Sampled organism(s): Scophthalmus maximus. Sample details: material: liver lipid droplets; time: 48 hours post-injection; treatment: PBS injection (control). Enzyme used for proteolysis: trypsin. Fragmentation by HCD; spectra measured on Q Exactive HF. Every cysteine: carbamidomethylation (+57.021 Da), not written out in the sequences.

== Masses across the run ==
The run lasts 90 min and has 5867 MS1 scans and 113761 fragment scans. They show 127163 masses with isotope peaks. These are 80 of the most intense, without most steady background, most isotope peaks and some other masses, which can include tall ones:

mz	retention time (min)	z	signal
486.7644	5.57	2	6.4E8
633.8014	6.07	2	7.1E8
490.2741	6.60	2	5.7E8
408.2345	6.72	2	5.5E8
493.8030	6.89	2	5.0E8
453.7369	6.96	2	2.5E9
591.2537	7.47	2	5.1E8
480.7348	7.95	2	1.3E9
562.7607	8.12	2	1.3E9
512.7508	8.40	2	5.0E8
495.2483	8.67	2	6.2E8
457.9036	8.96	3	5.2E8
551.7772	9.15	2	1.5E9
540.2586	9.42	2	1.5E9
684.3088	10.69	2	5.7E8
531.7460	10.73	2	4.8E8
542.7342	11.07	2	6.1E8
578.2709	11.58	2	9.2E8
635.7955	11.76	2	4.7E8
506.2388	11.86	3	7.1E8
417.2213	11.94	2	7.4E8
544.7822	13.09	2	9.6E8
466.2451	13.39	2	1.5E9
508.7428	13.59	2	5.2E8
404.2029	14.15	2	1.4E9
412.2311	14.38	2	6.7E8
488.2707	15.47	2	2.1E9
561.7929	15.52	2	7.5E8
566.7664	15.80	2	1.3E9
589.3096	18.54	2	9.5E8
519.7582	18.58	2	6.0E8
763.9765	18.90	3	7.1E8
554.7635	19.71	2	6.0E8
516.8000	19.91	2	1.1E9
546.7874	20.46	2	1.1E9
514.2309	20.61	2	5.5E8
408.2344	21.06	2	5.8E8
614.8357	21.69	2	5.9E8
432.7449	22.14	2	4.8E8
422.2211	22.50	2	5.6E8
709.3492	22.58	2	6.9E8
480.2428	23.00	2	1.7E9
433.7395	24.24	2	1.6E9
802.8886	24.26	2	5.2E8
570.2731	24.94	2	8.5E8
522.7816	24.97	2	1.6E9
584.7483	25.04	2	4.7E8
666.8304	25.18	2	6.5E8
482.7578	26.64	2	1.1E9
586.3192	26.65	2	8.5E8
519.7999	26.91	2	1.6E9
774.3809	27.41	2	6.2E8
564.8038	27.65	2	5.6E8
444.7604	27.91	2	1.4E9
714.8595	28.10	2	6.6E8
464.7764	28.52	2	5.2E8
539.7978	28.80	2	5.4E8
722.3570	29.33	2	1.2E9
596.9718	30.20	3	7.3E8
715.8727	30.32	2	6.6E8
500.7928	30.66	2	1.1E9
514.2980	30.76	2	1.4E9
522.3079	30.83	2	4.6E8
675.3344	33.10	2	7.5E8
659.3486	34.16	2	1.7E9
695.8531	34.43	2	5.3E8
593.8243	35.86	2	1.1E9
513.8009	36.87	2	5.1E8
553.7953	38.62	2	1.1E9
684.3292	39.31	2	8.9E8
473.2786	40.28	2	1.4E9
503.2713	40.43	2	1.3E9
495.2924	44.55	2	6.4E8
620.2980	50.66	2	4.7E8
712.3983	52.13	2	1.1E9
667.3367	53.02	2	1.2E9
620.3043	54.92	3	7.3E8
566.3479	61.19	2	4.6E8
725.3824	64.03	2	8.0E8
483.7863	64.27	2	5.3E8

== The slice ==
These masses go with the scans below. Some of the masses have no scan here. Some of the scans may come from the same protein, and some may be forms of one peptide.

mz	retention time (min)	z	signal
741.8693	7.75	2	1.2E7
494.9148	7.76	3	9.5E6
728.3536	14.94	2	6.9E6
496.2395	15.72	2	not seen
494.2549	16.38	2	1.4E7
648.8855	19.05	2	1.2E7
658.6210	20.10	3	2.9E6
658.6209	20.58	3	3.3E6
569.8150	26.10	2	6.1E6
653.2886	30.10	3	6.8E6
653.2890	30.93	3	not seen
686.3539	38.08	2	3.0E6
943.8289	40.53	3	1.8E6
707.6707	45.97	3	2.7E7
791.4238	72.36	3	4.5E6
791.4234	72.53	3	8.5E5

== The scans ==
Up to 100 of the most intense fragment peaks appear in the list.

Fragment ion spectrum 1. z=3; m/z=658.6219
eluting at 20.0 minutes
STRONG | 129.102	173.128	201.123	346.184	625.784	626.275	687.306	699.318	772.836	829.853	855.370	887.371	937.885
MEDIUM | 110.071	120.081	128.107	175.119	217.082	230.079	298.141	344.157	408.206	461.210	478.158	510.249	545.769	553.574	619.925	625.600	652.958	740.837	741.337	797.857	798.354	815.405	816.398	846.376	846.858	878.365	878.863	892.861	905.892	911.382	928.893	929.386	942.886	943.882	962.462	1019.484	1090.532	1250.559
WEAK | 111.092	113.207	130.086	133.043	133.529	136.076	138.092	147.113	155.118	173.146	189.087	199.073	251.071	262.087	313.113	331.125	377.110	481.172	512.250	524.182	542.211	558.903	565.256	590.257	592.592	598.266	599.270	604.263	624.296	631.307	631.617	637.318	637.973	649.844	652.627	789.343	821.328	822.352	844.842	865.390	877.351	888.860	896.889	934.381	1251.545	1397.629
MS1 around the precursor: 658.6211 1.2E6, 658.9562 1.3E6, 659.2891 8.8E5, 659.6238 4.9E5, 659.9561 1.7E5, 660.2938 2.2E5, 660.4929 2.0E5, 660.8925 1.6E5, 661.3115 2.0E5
Interpretation: VTDNM(ox)FCAGFKPEDGNR
How sure: 0.99
Other candidates: n/a
From: Prothrombin (prozb, A0A8D3DXG7)
Peaks accounted for: y1 +R (175.119) | y3 +GN (346.184) | y4 +D (461.210) | y5 +E (590.257) | y6 +P (687.306) | y6 2+ (344.157) | y7 +K (815.405) | y7 2+ (408.206) | y8 +F (962.462) | y9 +G (1019.484) | y9 2+ (510.249) | y10 +A (1090.532) | y10 2+ (545.769) | y11 +C (1250.559) | y11 2+ (625.784) | y12 +F (1397.629) | y12 2+ (699.318) | y13 2+ +M(ox) (772.836) | y14 2+ +N (829.853) | y14 3+ (553.574) | y15 2+ +D (887.371) | y16 3+ +T (625.600) | b2 +VT (201.123) | y13-CH4SO 2+ (740.837) | y14-CH4SO 2+ (797.857) | y15-CH4SO 2+ (855.370) | y15-H2O 2+ (878.365) | y15-NH3 2+ (878.863) | y16-H2O 2+ (928.893) | y16-NH3 2+ (929.386) | b3-H2O (298.141) | a2 (173.128) | internal TD-CO (189.087) | internal TD-H2O (199.073) | internal TD (217.082) | internal DN (230.079) | internal NM(ox) (262.087) | internal TDN-H2O (313.113) | internal TDN (331.125) | internal TDNM(ox) (478.158) | internal DNM(ox)F (524.182) | imm(F) (120.081) | imm(C(cam)) (133.043) | y13-CH4SO 2+ 13C (741.337) | y14-CH4SO 2+ 13C (798.354)

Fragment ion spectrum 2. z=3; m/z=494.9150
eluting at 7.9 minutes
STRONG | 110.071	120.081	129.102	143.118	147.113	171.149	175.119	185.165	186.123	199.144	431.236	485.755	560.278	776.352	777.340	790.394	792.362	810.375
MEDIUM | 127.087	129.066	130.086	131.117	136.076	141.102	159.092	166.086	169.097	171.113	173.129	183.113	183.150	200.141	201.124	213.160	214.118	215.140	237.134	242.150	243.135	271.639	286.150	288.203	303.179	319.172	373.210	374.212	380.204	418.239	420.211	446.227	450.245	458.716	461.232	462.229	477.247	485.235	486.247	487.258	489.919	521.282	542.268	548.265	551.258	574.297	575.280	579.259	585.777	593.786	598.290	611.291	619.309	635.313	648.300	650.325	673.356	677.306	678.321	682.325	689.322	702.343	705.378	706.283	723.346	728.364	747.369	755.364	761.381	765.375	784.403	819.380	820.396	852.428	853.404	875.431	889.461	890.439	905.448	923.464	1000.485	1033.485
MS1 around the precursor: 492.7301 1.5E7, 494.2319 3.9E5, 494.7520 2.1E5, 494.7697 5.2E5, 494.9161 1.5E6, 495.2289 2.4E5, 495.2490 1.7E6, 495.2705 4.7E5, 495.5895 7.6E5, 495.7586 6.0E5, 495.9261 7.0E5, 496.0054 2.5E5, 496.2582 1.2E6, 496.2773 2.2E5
Interpretation: NVVHASDSLEGAQR
How sure: 0.99
Other candidates: n/a
From: Nucleoside diphosphate kinase (nme4, A0A8D3AEU9)
Peaks accounted for: y1 +R (175.119) | y2 +Q (303.179) | y3 +A (374.212) | y4 +G (431.236) | y5 +E (560.278) | y6 +L (673.356) | y8 +DS (875.431) | y10 +AS (1033.485) | y11 2+ +H (585.777) | y12 2+ +V (635.313) | b2 +NV (214.118) | b4 +VH (450.245) | b5 +A (521.282) | b7 +SD (723.346) | b8 +S (810.375) | b9 +L (923.464) | b9 2+ (462.229) | y2-NH3 (286.150) | y5-H2O (542.268) | y5-H2O 2+ (271.639) | b8-H2O (792.362) | b9-H2O (905.448) | a2 (186.123) | imm(H) (110.071)
Looks chimeric with: VVIEQTGDK, 2+, precursor 494.77. Ions: y1 (147.113) | b2 (199.144) | y4 (420.211) | y5 (548.265) | y6 (677.306) | y7 (790.394) | y8 (889.461)

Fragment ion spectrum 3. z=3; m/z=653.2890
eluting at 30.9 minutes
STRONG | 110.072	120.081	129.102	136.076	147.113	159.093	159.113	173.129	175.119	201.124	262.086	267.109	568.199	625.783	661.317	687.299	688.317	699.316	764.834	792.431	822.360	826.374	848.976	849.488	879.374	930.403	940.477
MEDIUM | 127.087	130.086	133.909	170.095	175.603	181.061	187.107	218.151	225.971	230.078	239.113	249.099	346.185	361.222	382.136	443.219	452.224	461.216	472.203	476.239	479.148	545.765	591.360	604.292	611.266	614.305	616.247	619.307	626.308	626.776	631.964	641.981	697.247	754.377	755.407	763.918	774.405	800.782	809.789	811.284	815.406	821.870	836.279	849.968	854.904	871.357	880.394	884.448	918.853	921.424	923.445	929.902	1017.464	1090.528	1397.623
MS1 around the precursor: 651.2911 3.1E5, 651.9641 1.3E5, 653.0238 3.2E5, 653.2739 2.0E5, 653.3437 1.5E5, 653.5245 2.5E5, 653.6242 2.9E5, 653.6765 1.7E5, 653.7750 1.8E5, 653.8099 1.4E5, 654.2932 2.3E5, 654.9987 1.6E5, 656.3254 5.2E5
Against scan 1, this peptide measures about 16.00 Da lighter. The peaks in common include scan 1's y4, y6, y7, y10, y10 2+, y11 2+, y12 and y12 2+. Moved by the same mass, divided by the ion's charge: scan 1's y13 2+ to 764.834, y14 2+ to 821.870, y15 2+ to 879.374.
Interpretation: VTDNMFCAGFKPEDGNR
How sure: 0.99
Other candidates: n/a
From: Prothrombin (prozb, A0A8D3DXG7)
Peaks accounted for: y1 +R (175.119) | y3 +GN (346.185) | y4 +D (461.216) | y6 +PE (687.299) | y7 +K (815.406) | y10 +AGF (1090.528) | y10 2+ (545.765) | y11 2+ +C (625.783) | y12 +F (1397.623) | y12 2+ (699.316) | y13 2+ +M (764.834) | y14 2+ +N (821.870) | y15 2+ +D (879.374) | y16 2+ +T (929.902) | b2 +VT (201.124) | a2 (173.129) | imm(F) (120.081) | y16 2+ 13C (930.403)

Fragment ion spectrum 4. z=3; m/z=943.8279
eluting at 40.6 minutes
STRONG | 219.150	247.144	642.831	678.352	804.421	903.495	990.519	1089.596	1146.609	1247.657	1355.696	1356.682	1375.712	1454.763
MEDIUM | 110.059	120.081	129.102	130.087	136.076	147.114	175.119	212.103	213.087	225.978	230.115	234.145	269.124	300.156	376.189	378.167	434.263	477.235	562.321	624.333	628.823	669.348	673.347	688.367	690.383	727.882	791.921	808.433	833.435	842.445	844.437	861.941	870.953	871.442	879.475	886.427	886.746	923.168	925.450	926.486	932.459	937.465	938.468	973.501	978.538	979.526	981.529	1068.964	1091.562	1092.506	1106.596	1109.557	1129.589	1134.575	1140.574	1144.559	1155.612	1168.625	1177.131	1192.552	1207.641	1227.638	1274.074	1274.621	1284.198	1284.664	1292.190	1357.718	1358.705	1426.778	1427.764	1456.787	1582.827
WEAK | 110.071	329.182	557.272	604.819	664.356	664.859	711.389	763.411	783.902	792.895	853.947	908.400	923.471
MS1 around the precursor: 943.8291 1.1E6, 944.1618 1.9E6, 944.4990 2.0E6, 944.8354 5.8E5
Interpretation: VFETPNRPTIEAVQTGVSVNQQSLSK
How sure: 0.99
Other candidates: n/a
From: Melanoma cell adhesion molecule b (MCAM, A0A8D3B149)
Peaks accounted for: y1 +K (147.114) | y2 +S (234.145) | y4 +SL (434.263) | y5 +Q (562.321) | y6 +Q (690.383) | y7 +N (804.421) | y8 +V (903.495) | y9 +S (990.519) | y10 +V (1089.596) | y11 +G (1146.609) | y12 +T (1247.657) | y12 2+ (624.333) | y13 +Q (1375.712) | y13 2+ (688.367) | y22 2+ (1177.131) | y23 2+ +T (1227.638) | y24 2+ +E (1292.190) | b2 +VF (247.144) | b3 +E (376.189) | b4 +T (477.235) | b7 +PNR (844.437) | b10 +PTI (1155.612) | b11 +E (1284.664) | b11 2+ (642.831) | b12 +A (1355.696) | b12 2+ (678.352) | b13 +V (1454.763) | b13 2+ (727.882) | b14 +Q (1582.827) | b14 2+ (791.921) | b15 2+ +T (842.445) | b16 2+ +G (870.953) | b21 2+ (1134.575) | y1-H2O (129.102) | y1-NH3 (130.087) | y6-NH3 (673.347) | y9-NH3 (973.501) | y11-NH3 (1129.589) | y13-H2O (1357.718) | y13-NH3 (1358.705) | y14-H2O (1456.787) | y22-NH3 2+ (1168.625) | y25-H2O 2+ (1356.682) | b8-H2O (923.471) | b12-H2O 2+ (669.348) | b15-H2O 2+ (833.435) | b16-H2O 2+ (861.941) | a2 (219.150) | a13 (1426.778) | internal PN (212.103) | internal QT (230.115) | internal EAV (300.156) | internal VQT (329.182) | internal FET (378.167) | imm(F) (120.081)

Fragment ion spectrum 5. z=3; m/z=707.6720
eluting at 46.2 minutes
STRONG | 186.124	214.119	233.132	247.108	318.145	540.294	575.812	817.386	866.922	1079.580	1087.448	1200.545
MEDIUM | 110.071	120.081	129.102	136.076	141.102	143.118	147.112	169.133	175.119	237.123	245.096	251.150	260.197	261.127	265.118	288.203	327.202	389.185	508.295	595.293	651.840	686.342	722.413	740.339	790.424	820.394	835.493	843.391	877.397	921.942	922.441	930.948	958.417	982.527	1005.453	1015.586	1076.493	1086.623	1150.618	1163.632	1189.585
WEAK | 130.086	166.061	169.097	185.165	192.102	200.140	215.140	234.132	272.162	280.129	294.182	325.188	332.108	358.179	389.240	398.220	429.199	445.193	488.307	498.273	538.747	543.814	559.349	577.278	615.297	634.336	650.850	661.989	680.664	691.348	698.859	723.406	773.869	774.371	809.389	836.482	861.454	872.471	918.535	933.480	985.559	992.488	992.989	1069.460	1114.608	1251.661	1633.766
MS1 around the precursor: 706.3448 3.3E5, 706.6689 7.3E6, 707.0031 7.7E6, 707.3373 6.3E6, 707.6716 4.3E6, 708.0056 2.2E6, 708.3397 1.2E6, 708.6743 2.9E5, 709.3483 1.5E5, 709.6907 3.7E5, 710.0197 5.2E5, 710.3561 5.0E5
Interpretation: M(ox)LQVSEDLLAQHYCELR
How sure: 0.99
Other candidates: n/a
From: Nucleoside diphosphate kinase (nme4, A0A8D3AEU9)
Peaks accounted for: y1 +R (175.119) | y2 +L (288.203) | y4 +CE (577.278) | y5 +Y (740.339) | y6 +H (877.397) | y7 +Q (1005.453) | y8 +A (1076.493) | y8 2+ (538.747) | y9 +L (1189.585) | y9 2+ (595.293) | y10 2+ +L (651.840) | y12 2+ +ED (773.869) | y13 +S (1633.766) | y13 2+ (817.386) | y14 2+ +V (866.922) | y15 2+ +Q (930.948) | b2 +M(ox)L (261.127) | b3 +Q (389.185) | b12 2+ (691.348) | y15-H2O 2+ (921.942) | y15-NH3 2+ (922.441) | b3-CH4SO (325.188) | a2 (233.132) | p-CH4SO 3+ (686.342) | internal SED (332.108) | internal SEDL (445.193) | imm(H) (110.071) | imm(Y) (136.076) | y12 2+ 13C (774.371)
Looks chimeric with: YTAPM(ox)IYAVELK, 2+, precursor 707.86. Ions: y1 (147.112) | y2 (260.197) | b2 (265.118) | y3 (389.240) | y4 (488.307) | y5 (559.349) | y6 (722.413) | y7 (835.493) | y8 (982.527) | y9 (1079.580) | y10 (1150.618) | y11 (1251.661)

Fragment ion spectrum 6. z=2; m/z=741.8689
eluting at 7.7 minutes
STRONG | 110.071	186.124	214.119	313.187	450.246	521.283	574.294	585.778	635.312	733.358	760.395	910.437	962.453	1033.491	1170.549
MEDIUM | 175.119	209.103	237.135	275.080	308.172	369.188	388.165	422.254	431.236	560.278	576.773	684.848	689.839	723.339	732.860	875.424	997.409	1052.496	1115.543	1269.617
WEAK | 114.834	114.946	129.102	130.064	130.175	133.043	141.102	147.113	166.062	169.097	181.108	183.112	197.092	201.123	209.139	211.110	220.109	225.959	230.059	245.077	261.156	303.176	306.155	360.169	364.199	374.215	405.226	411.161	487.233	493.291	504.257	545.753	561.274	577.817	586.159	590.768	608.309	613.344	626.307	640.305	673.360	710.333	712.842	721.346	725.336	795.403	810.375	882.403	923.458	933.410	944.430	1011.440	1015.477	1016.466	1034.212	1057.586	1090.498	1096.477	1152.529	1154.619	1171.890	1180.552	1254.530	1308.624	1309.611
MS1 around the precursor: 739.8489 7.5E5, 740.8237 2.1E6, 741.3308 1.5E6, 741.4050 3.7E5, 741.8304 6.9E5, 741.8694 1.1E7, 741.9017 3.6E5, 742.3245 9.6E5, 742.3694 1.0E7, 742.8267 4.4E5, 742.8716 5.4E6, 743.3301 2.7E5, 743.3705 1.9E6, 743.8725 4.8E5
The same neutral mass as scan 2, in a different charge state and at about the same time. The peaks in common include scan 2's y3, y4, y5, y6, y8, y10, y11 2+ and y12 2+.
Interpretation: NVVHASDSLEGAQR
How sure: 0.99
Other candidates: n/a
From: Nucleoside diphosphate kinase (nme4, A0A8D3AEU9)
Peaks accounted for: y1 +R (175.119) | y2 +Q (303.176) | y3 +A (374.215) | y4 +G (431.236) | y5 +E (560.278) | y6 +L (673.360) | y7 +S (760.395) | y8 +D (875.424) | y9 +S (962.453) | y10 +A (1033.491) | y11 +H (1170.549) | y11 2+ (585.778) | y12 +V (1269.617) | y12 2+ (635.312) | y13 2+ +V (684.848) | b2 +NV (214.119) | b3 +V (313.187) | b4 +H (450.246) | b5 +A (521.283) | b6 +S (608.309) | b7 +D (723.339) | b8 +S (810.375) | b9 +L (923.458) | b10 +E (1052.496) | b12 +GA (1180.552) | b13 +Q (1308.624) | y10-H2O (1015.477) | y10-NH3 (1016.466) | y11-H2O (1152.529) | y11-H2O 2+ (576.773) | y12-H2O 2+ (626.307) | b2-NH3 (197.092) | b5-NH3 (504.257) | a2 (186.124) | a4 (422.254) | a5 (493.291) | p-H2O 2+ (732.860) | p-NH3 2+ (733.358) | internal HA-CO (181.108) | internal SL-H2O (183.112) | internal SL (201.123) | internal HA (209.103) | internal VH-CO (209.139) | internal VH (237.135) | internal VHA (308.172) | internal HASD (411.161) | imm(H) (110.071)

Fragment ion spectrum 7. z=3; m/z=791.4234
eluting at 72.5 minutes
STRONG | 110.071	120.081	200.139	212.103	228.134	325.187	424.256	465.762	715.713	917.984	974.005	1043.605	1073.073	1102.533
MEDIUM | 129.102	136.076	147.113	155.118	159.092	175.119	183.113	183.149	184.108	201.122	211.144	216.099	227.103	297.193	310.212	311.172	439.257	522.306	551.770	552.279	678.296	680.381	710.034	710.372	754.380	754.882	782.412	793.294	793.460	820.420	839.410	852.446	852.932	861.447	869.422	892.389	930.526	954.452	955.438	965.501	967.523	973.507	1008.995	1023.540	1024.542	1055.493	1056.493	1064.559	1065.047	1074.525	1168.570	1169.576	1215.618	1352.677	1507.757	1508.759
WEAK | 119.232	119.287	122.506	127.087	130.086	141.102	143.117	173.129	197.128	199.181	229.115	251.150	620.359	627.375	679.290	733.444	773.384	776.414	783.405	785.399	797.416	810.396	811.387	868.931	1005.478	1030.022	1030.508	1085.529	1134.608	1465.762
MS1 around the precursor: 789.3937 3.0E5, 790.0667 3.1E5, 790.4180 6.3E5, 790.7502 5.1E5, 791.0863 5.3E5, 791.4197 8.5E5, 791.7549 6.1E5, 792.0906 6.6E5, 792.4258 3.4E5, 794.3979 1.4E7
Interpretation: NLPNVLQQIHLPIVDQNTCR
How sure: 0.99
Other candidates: n/a
From: Prothrombin (prozb, A0A8D3DXG7)
Peaks accounted for: y1 +R (175.119) | y5 (678.296) | y7 +VD (892.389) | y8 +I (1005.478) | y9 +P (1102.533) | y9 2+ (551.770) | y10 +L (1215.618) | y11 +H (1352.677) | y12 +I (1465.762) | y13 2+ +Q (797.416) | y14 2+ +Q (861.447) | y15 2+ +L (917.984) | y16 2+ +V (967.523) | y17 2+ +N (1024.542) | y18 2+ +P (1073.073) | y18 3+ (715.713) | b2 +NL (228.134) | b3 +P (325.187) | y14-NH3 2+ (852.932) | y18-NH3 2+ (1064.559) | a2 (200.139) | a3 (297.193) | internal LP-CO (183.149) | internal PN-CO (184.108) | internal LP (211.144) | internal PN (212.103) | internal NT (216.099) | internal IH (251.150) | internal PIV (310.212) | internal PNV (311.172) | internal LPNV (424.256) | imm(H) (110.071)

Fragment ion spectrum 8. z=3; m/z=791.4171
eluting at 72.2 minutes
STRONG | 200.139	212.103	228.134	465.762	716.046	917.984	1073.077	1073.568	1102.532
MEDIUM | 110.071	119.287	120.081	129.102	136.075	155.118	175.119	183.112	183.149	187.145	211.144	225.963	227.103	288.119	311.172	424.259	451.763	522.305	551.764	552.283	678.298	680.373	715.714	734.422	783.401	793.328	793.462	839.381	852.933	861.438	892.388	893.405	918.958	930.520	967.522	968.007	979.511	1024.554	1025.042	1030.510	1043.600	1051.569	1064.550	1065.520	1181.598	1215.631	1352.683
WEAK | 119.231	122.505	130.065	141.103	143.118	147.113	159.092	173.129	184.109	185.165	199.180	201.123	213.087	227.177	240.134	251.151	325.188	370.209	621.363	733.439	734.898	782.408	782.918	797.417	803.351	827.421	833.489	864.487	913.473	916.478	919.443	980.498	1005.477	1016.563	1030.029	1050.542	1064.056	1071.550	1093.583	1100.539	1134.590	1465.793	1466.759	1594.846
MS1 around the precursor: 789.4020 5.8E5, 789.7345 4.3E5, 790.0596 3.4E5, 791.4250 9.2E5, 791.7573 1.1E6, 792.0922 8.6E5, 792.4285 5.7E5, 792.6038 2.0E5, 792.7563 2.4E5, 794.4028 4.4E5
The same precursor as scan 7 and at about the same time. Recurring here: that scan's y11, y13 2+, y14 2+, y15 2+, y16 2+, y17 2+, y18 2+ and y18 3+.
Interpretation: NLPNVLQQIHLPIVDQNTCR
How sure: 0.90
Other candidates: n/a
From: Prothrombin (prozb, A0A8D3DXG7)
Peaks accounted for: y1 +R (175.119) | y5 (678.298) | y6 +D (793.328) | y7 +V (892.388) | y8 +I (1005.477) | y9 +P (1102.532) | y9 2+ (551.764) | y10 +L (1215.631) | y11 +H (1352.683) | y13 2+ +QI (797.417) | y14 2+ +Q (861.438) | y15 2+ +L (917.984) | y16 2+ +V (967.522) | y17 2+ +N (1024.554) | y18 2+ +P (1073.077) | y18 3+ (715.714) | b2 +NL (228.134) | b3 +P (325.188) | y14-NH3 2+ (852.933) | y18-H2O 2+ (1064.056) | y18-NH3 2+ (1064.550) | a2 (200.139) | internal LP-CO (183.149) | internal PN-CO (184.109) | internal LP (211.144) | internal PN (212.103) | internal IH (251.151) | internal PNV (311.172) | internal LQQ (370.209) | internal LPNV (424.259) | internal PNVLQQ (680.373) | imm(H) (110.071) | y18 3+ 13C (716.046)

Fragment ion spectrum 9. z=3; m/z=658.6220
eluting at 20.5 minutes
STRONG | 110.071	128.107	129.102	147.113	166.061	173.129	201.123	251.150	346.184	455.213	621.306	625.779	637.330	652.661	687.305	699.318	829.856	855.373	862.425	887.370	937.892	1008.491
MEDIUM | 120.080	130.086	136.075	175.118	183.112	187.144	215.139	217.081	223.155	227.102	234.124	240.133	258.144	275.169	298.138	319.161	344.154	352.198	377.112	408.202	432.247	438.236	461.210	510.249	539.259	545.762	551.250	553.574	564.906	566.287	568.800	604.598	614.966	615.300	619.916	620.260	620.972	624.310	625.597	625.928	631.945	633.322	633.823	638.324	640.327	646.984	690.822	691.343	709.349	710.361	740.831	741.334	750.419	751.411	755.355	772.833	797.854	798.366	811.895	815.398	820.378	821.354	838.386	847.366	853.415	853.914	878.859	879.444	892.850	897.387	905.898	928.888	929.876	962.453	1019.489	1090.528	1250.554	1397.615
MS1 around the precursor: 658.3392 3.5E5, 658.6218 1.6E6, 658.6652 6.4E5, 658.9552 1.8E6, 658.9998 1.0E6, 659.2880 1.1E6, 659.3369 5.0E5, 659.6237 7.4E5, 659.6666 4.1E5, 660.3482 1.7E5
Same precursor as scan 1 and at about the same time. Recurring here: scan 1's y11 2+, y12, y12 2+, y13 2+, y14 2+, y14 3+, y15 2+ and y16 3+.
Interpretation: VTDNM(ox)FCAGFKPEDGNR
How sure: 0.99
Other candidates: n/a
From: Prothrombin (prozb, A0A8D3DXG7)
Peaks accounted for: y1 +R (175.118) | y3 +GN (346.184) | y4 +D (461.210) | y6 +PE (687.305) | y6 2+ (344.154) | y7 +K (815.398) | y7 2+ (408.202) | y9 +GF (1019.489) | y9 2+ (510.249) | y10 +A (1090.528) | y10 2+ (545.762) | y11 +C (1250.554) | y11 2+ (625.779) | y12 +F (1397.615) | y12 2+ (699.318) | y13 2+ +M(ox) (772.833) | y14 2+ +N (829.856) | y14 3+ (553.574) | y15 2+ +D (887.370) | y16 2+ +T (937.892) | y16 3+ (625.597) | b2 +VT (201.123) | y7-NH3 (798.366) | y13-CH4SO 2+ (740.831) | y14-CH4SO 2+ (797.854) | y15-CH4SO 2+ (855.373) | y15-NH3 2+ (878.859) | y16-CH4SO 2+ (905.898) | y16-H2O 2+ (928.888) | b2-H2O (183.112) | b3-H2O (298.138) | a2 (173.129) | internal DNM(ox) (377.112) | imm(F) (120.080) | y16 3+ 13C (625.928) | y13-CH4SO 2+ 13C (741.334)
Looks chimeric with: LHTLEDEKEELAQYQK, 3+, precursor 658.67. Ions: y1 (147.113) | b2 (251.150) | y2 (275.169) | b3 (352.198) | y3 (438.236) | y5 (637.330) | b6 (709.349) | y8 (1008.491)

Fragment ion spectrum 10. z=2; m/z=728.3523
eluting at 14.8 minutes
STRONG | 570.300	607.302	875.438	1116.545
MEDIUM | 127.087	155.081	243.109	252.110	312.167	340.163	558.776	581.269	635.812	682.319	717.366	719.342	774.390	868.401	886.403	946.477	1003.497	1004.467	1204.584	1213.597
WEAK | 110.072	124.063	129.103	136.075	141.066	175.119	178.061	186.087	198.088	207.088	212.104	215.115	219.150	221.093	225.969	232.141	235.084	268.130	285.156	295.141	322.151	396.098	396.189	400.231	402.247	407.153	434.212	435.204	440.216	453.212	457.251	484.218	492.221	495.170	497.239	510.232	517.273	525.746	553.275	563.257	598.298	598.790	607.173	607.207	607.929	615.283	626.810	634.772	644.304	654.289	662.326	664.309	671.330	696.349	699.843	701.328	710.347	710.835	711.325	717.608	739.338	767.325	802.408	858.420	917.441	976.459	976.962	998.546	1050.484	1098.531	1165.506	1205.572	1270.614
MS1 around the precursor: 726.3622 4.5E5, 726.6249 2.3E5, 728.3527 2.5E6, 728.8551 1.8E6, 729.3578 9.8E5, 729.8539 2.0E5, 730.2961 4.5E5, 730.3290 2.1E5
Interpretation: none found

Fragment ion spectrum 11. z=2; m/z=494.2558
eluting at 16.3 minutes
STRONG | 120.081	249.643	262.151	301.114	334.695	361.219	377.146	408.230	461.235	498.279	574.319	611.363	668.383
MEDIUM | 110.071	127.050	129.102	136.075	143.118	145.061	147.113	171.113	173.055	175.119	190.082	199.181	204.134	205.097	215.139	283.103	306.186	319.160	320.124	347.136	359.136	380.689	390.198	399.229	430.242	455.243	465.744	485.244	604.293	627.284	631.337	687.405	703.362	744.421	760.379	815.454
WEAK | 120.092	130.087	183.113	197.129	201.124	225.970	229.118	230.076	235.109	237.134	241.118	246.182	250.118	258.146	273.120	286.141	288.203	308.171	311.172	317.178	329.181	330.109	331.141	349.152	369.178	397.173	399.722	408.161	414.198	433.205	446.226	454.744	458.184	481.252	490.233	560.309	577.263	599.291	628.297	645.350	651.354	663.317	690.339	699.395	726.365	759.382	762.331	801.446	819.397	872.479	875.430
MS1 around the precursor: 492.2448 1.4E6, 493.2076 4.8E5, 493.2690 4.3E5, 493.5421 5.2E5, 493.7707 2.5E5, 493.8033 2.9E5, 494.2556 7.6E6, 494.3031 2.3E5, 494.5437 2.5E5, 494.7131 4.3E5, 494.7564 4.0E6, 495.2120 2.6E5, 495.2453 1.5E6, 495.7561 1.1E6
Interpretation: GDFGIHVSR
How sure: 0.99
Other candidates: n/a
From: Nucleoside diphosphate kinase (nme4, A0A8D3AEU9)
Peaks accounted for: y1 +R (175.119) | y2 +S (262.151) | y3 +V (361.219) | y4 +H (498.279) | y4 2+ (249.643) | y5 +I (611.363) | y5 2+ (306.186) | y6 +G (668.383) | y6 2+ (334.695) | y7 +F (815.454) | y7 2+ (408.230) | y8 2+ +D (465.744) | b2 +GD (173.055) | b3 +F (320.124) | b4 +G (377.146) | b5 +I (490.233) | b6 +H (627.284) | y4-NH3 (481.252) | y6-NH3 (651.354) | y7-H2O 2+ (399.229) | b4-H2O (359.136) | a2 (145.061) | a4 (349.152) | a6 (599.291) | p-H2O 2+ (485.244) | internal GI-CO (143.118) | internal GI (171.113) | internal FG (205.097) | internal HV (237.134) | internal GIH (308.171) | internal FGIH (455.243) | imm(H) (110.071) | imm(F) (120.081)

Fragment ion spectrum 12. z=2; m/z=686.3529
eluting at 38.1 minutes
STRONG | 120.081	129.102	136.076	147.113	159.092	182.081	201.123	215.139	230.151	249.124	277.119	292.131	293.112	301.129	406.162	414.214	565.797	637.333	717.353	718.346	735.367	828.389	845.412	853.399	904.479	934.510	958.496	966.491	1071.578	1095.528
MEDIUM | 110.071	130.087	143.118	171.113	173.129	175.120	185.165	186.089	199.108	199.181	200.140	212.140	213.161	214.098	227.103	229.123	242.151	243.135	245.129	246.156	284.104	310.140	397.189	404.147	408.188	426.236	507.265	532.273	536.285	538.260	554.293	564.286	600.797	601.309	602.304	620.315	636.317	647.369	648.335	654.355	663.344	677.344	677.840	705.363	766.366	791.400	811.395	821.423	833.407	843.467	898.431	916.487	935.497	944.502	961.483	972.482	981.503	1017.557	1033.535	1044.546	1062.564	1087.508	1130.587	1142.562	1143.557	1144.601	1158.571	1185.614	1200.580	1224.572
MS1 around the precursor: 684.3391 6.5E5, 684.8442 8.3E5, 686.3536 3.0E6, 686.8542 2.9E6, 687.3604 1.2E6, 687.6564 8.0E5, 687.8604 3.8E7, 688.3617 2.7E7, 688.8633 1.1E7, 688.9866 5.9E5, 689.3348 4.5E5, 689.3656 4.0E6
Interpretation: TKPFYPSLQQY
How sure: 0.99
Other candidates: n/a
From: Nucleoside diphosphate kinase (nme4, A0A8D3AEU9)
Peaks accounted for: y1 +Y (182.081) | y2 +Q (310.140) | y6 (735.367) | y7 +Y (898.431) | y9 +PF (1142.562) | b2 +TK (230.151) | b5 +PFY (637.333) | b7 +PS (821.423) | b8 +L (934.510) | b9 +Q (1062.564) | y2-H2O (292.131) | y2-NH3 (293.112) | y6-NH3 (718.346) | b2-H2O (212.140) | b5-NH3 (620.315) | b6-NH3 (717.353) | b8-H2O (916.487) | b9-H2O (1044.546) | p-H2O 2+ (677.344) | p-NH3 2+ (677.840) | internal PSLQ (426.236) | internal KPFY (536.285) | internal PSLQQ (554.293) | internal PFYPSL (705.363) | imm(F) (120.081) | imm(Y) (136.076) | y9 13C (1143.557)

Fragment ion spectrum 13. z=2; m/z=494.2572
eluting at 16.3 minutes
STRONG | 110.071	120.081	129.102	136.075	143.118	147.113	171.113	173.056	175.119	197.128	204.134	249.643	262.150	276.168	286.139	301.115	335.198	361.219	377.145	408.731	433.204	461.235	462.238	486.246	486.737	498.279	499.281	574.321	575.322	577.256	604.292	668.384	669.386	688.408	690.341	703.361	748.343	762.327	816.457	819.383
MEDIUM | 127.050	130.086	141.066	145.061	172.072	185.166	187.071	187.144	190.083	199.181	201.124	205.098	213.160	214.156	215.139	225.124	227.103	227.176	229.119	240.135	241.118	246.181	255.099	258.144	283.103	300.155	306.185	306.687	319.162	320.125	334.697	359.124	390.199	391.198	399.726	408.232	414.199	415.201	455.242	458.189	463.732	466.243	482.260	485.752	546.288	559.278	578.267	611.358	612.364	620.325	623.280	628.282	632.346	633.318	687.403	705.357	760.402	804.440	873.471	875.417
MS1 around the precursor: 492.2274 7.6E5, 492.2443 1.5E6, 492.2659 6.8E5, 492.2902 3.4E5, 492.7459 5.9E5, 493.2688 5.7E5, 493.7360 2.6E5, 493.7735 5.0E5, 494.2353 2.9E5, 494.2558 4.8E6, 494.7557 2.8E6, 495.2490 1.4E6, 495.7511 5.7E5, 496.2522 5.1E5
The same precursor as scan 11 and at about the same time. The peaks in common include scan 11's y3, y4, y4 2+, y5, y5 2+, y6, y6 2+ and y7 2+.
Interpretation: GDFGIHVSR
How sure: 0.90
Other candidates: n/a
From: Nucleoside diphosphate kinase (nme4, A0A8D3AEU9)
Peaks accounted for: y1 +R (175.119) | y2 +S (262.150) | y3 +V (361.219) | y4 +H (498.279) | y4 2+ (249.643) | y5 +I (611.358) | y5 2+ (306.185) | y6 +G (668.384) | y6 2+ (334.697) | y7 2+ +F (408.232) | b2 +GD (173.056) | b3 +F (320.125) | b4 +G (377.145) | a2 (145.061) | internal FGIH (455.242) | imm(H) (110.071) | imm(F) (120.081)

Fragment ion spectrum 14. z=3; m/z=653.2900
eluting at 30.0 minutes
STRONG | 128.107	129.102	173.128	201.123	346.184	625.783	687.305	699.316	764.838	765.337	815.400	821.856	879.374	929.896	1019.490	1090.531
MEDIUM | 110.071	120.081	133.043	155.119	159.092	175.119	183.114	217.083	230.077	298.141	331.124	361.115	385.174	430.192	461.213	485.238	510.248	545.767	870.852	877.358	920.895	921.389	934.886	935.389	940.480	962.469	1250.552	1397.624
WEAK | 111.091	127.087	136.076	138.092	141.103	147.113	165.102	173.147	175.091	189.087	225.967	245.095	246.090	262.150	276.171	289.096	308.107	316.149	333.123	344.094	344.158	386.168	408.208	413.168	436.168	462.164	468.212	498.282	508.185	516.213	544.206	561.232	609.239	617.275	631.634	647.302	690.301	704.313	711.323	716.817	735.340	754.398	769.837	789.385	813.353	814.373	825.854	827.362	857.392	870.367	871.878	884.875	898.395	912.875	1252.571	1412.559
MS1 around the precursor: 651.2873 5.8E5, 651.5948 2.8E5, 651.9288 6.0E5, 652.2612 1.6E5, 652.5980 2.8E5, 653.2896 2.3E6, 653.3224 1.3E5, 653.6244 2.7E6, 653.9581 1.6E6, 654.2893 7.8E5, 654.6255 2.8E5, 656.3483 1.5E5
Same precursor as scan 3. Shared peaks include scan 3's y10 2+, y11 2+, y12, y12 2+, y13 2+, y14 2+, y15 2+ and y16 2+.
Interpretation: VTDNMFCAGFKPEDGNR
How sure: 0.99
Other candidates: n/a
From: Prothrombin (prozb, A0A8D3DXG7)
Peaks accounted for: y1 +R (175.119) | y3 +GN (346.184) | y4 +D (461.213) | y6 +PE (687.305) | y6 2+ (344.158) | y7 +K (815.400) | y7 2+ (408.208) | y8 +F (962.469) | y9 +G (1019.490) | y9 2+ (510.248) | y10 +A (1090.531) | y10 2+ (545.767) | y11 +C (1250.552) | y11 2+ (625.783) | y12 +F (1397.624) | y12 2+ (699.316) | y13 2+ +M (764.838) | y14 2+ +N (821.856) | y15 2+ +D (879.374) | y16 2+ +T (929.896) | b2 +VT (201.123) | b3 +D (316.149) | b4 +N (430.192) | b5 +M (561.232) | y11-NH3 2+ (617.275) | y15-H2O 2+ (870.367) | y15-NH3 2+ (870.852) | y16-H2O 2+ (920.895) | y16-NH3 2+ (921.389) | b2-H2O (183.114) | b3-H2O (298.141) | b4-NH3 (413.168) | b5-NH3 (544.206) | a2 (173.128) | internal TD-CO (189.087) | internal TD (217.083) | internal DN (230.077) | internal NM (246.090) | internal FK (276.171) | internal CAG (289.096) | internal FC (308.107) | internal TDN (331.124) | internal DNM (361.115) | internal FCAG (436.168) | internal TDNM (462.164) | internal DNMF (508.185) | imm(F) (120.081) | imm(C(cam)) (133.043) | y13 2+ 13C (765.337)

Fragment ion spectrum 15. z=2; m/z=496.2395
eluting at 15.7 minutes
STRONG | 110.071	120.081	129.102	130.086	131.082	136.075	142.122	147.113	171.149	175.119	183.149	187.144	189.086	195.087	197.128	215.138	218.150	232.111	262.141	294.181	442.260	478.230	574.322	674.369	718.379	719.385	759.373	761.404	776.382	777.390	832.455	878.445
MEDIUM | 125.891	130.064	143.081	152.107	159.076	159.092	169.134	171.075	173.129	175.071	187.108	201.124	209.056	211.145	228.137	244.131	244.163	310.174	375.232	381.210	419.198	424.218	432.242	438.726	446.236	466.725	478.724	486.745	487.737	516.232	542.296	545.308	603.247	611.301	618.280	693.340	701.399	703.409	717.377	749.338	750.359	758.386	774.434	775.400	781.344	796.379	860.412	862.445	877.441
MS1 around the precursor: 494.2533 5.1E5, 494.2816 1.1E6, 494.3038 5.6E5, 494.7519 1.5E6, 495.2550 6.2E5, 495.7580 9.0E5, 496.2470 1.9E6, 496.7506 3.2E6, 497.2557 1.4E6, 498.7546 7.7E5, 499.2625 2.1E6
Interpretation: unknown

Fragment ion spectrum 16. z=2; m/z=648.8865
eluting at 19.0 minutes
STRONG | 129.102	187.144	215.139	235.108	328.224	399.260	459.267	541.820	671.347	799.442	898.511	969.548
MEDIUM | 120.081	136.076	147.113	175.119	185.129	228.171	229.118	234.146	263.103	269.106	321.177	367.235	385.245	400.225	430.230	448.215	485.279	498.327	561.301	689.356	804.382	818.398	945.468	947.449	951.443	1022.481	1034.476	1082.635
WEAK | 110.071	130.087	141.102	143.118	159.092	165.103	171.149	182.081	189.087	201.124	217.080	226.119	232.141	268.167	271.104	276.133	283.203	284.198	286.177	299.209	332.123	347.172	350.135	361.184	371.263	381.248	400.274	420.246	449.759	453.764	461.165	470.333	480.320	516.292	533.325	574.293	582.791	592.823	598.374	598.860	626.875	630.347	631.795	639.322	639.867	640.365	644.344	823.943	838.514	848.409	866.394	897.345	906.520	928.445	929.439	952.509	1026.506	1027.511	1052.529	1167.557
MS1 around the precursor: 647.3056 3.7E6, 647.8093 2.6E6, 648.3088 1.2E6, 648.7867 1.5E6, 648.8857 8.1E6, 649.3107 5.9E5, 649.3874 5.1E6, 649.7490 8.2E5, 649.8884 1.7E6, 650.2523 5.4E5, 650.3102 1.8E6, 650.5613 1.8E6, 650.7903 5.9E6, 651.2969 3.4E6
Interpretation: TLIAVKPDGVQR
How sure: 0.99
Other candidates: n/a
From: Nucleoside diphosphate kinase (nme4, A0A8D3AEU9)
Peaks accounted for: y1 +R (175.119) | y4 +GVQ (459.267) | y5 +D (574.293) | y6 +P (671.347) | y7 +K (799.442) | y7 2+ (400.225) | y8 +V (898.511) | y8 2+ (449.759) | y9 +A (969.548) | y9 2+ (485.279) | y10 +I (1082.635) | y10 2+ (541.820) | b2 +TL (215.139) | b3 +I (328.224) | b4 +A (399.260) | b5 +V (498.327) | b4-H2O (381.248) | b5-H2O (480.320) | a2 (187.144) | a4 (371.263) | a5 (470.333) | internal IA (185.129) | internal VK (228.171) | internal IAV (284.198) | internal AVK (299.209)
Looks chimeric with: DFSEEQLSEGR, 2+, precursor 648.79. Ions: y2 (232.141) | b2 (263.103) | b3 (350.135) | y3 (361.184) | y4 (448.215) | y5 (561.301) | y6 (689.356) | y7 (818.398) | y8 (947.449) | y9 (1034.476)

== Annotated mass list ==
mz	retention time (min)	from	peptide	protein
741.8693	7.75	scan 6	NVVHASDSLEGAQR	nme4
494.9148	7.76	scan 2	NVVHASDSLEGAQR	nme4
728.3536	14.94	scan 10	unknown	-
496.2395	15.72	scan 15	unknown	-
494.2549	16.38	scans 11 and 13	GDFGIHVSR	nme4
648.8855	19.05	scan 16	TLIAVKPDGVQR	nme4
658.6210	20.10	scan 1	VTDNM(ox)FCAGFKPEDGNR	prozb
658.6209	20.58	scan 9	VTDNM(ox)FCAGFKPEDGNR	prozb
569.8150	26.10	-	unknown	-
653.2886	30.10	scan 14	VTDNMFCAGFKPEDGNR	prozb
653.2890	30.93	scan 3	VTDNMFCAGFKPEDGNR	prozb
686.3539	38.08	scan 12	TKPFYPSLQQY	nme4
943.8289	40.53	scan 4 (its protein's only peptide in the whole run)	VFETPNRPTIEAVQTGVSVNQQSLSK	MCAM (rests on one peptide)
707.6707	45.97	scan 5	M(ox)LQVSEDLLAQHYCELR	nme4
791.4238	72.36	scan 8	NLPNVLQQIHLPIVDQNTCR	prozb
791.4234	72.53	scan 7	NLPNVLQQIHLPIVDQNTCR	prozb

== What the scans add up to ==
- Scans 1, 3, 7, 8, 9 and 14: 2 peptides of Prothrombin (prozb, A0A8D3DXG7). These scans cover residues 503-522 and 529-545 of its 614 residues.
- Scans 2, 5, 6, 11, 12, 13 and 16: 5 peptides of Nucleoside diphosphate kinase (nme4, A0A8D3AEU9). These scans cover residues 56-67, 89-116 and 155-177 of its 205 residues.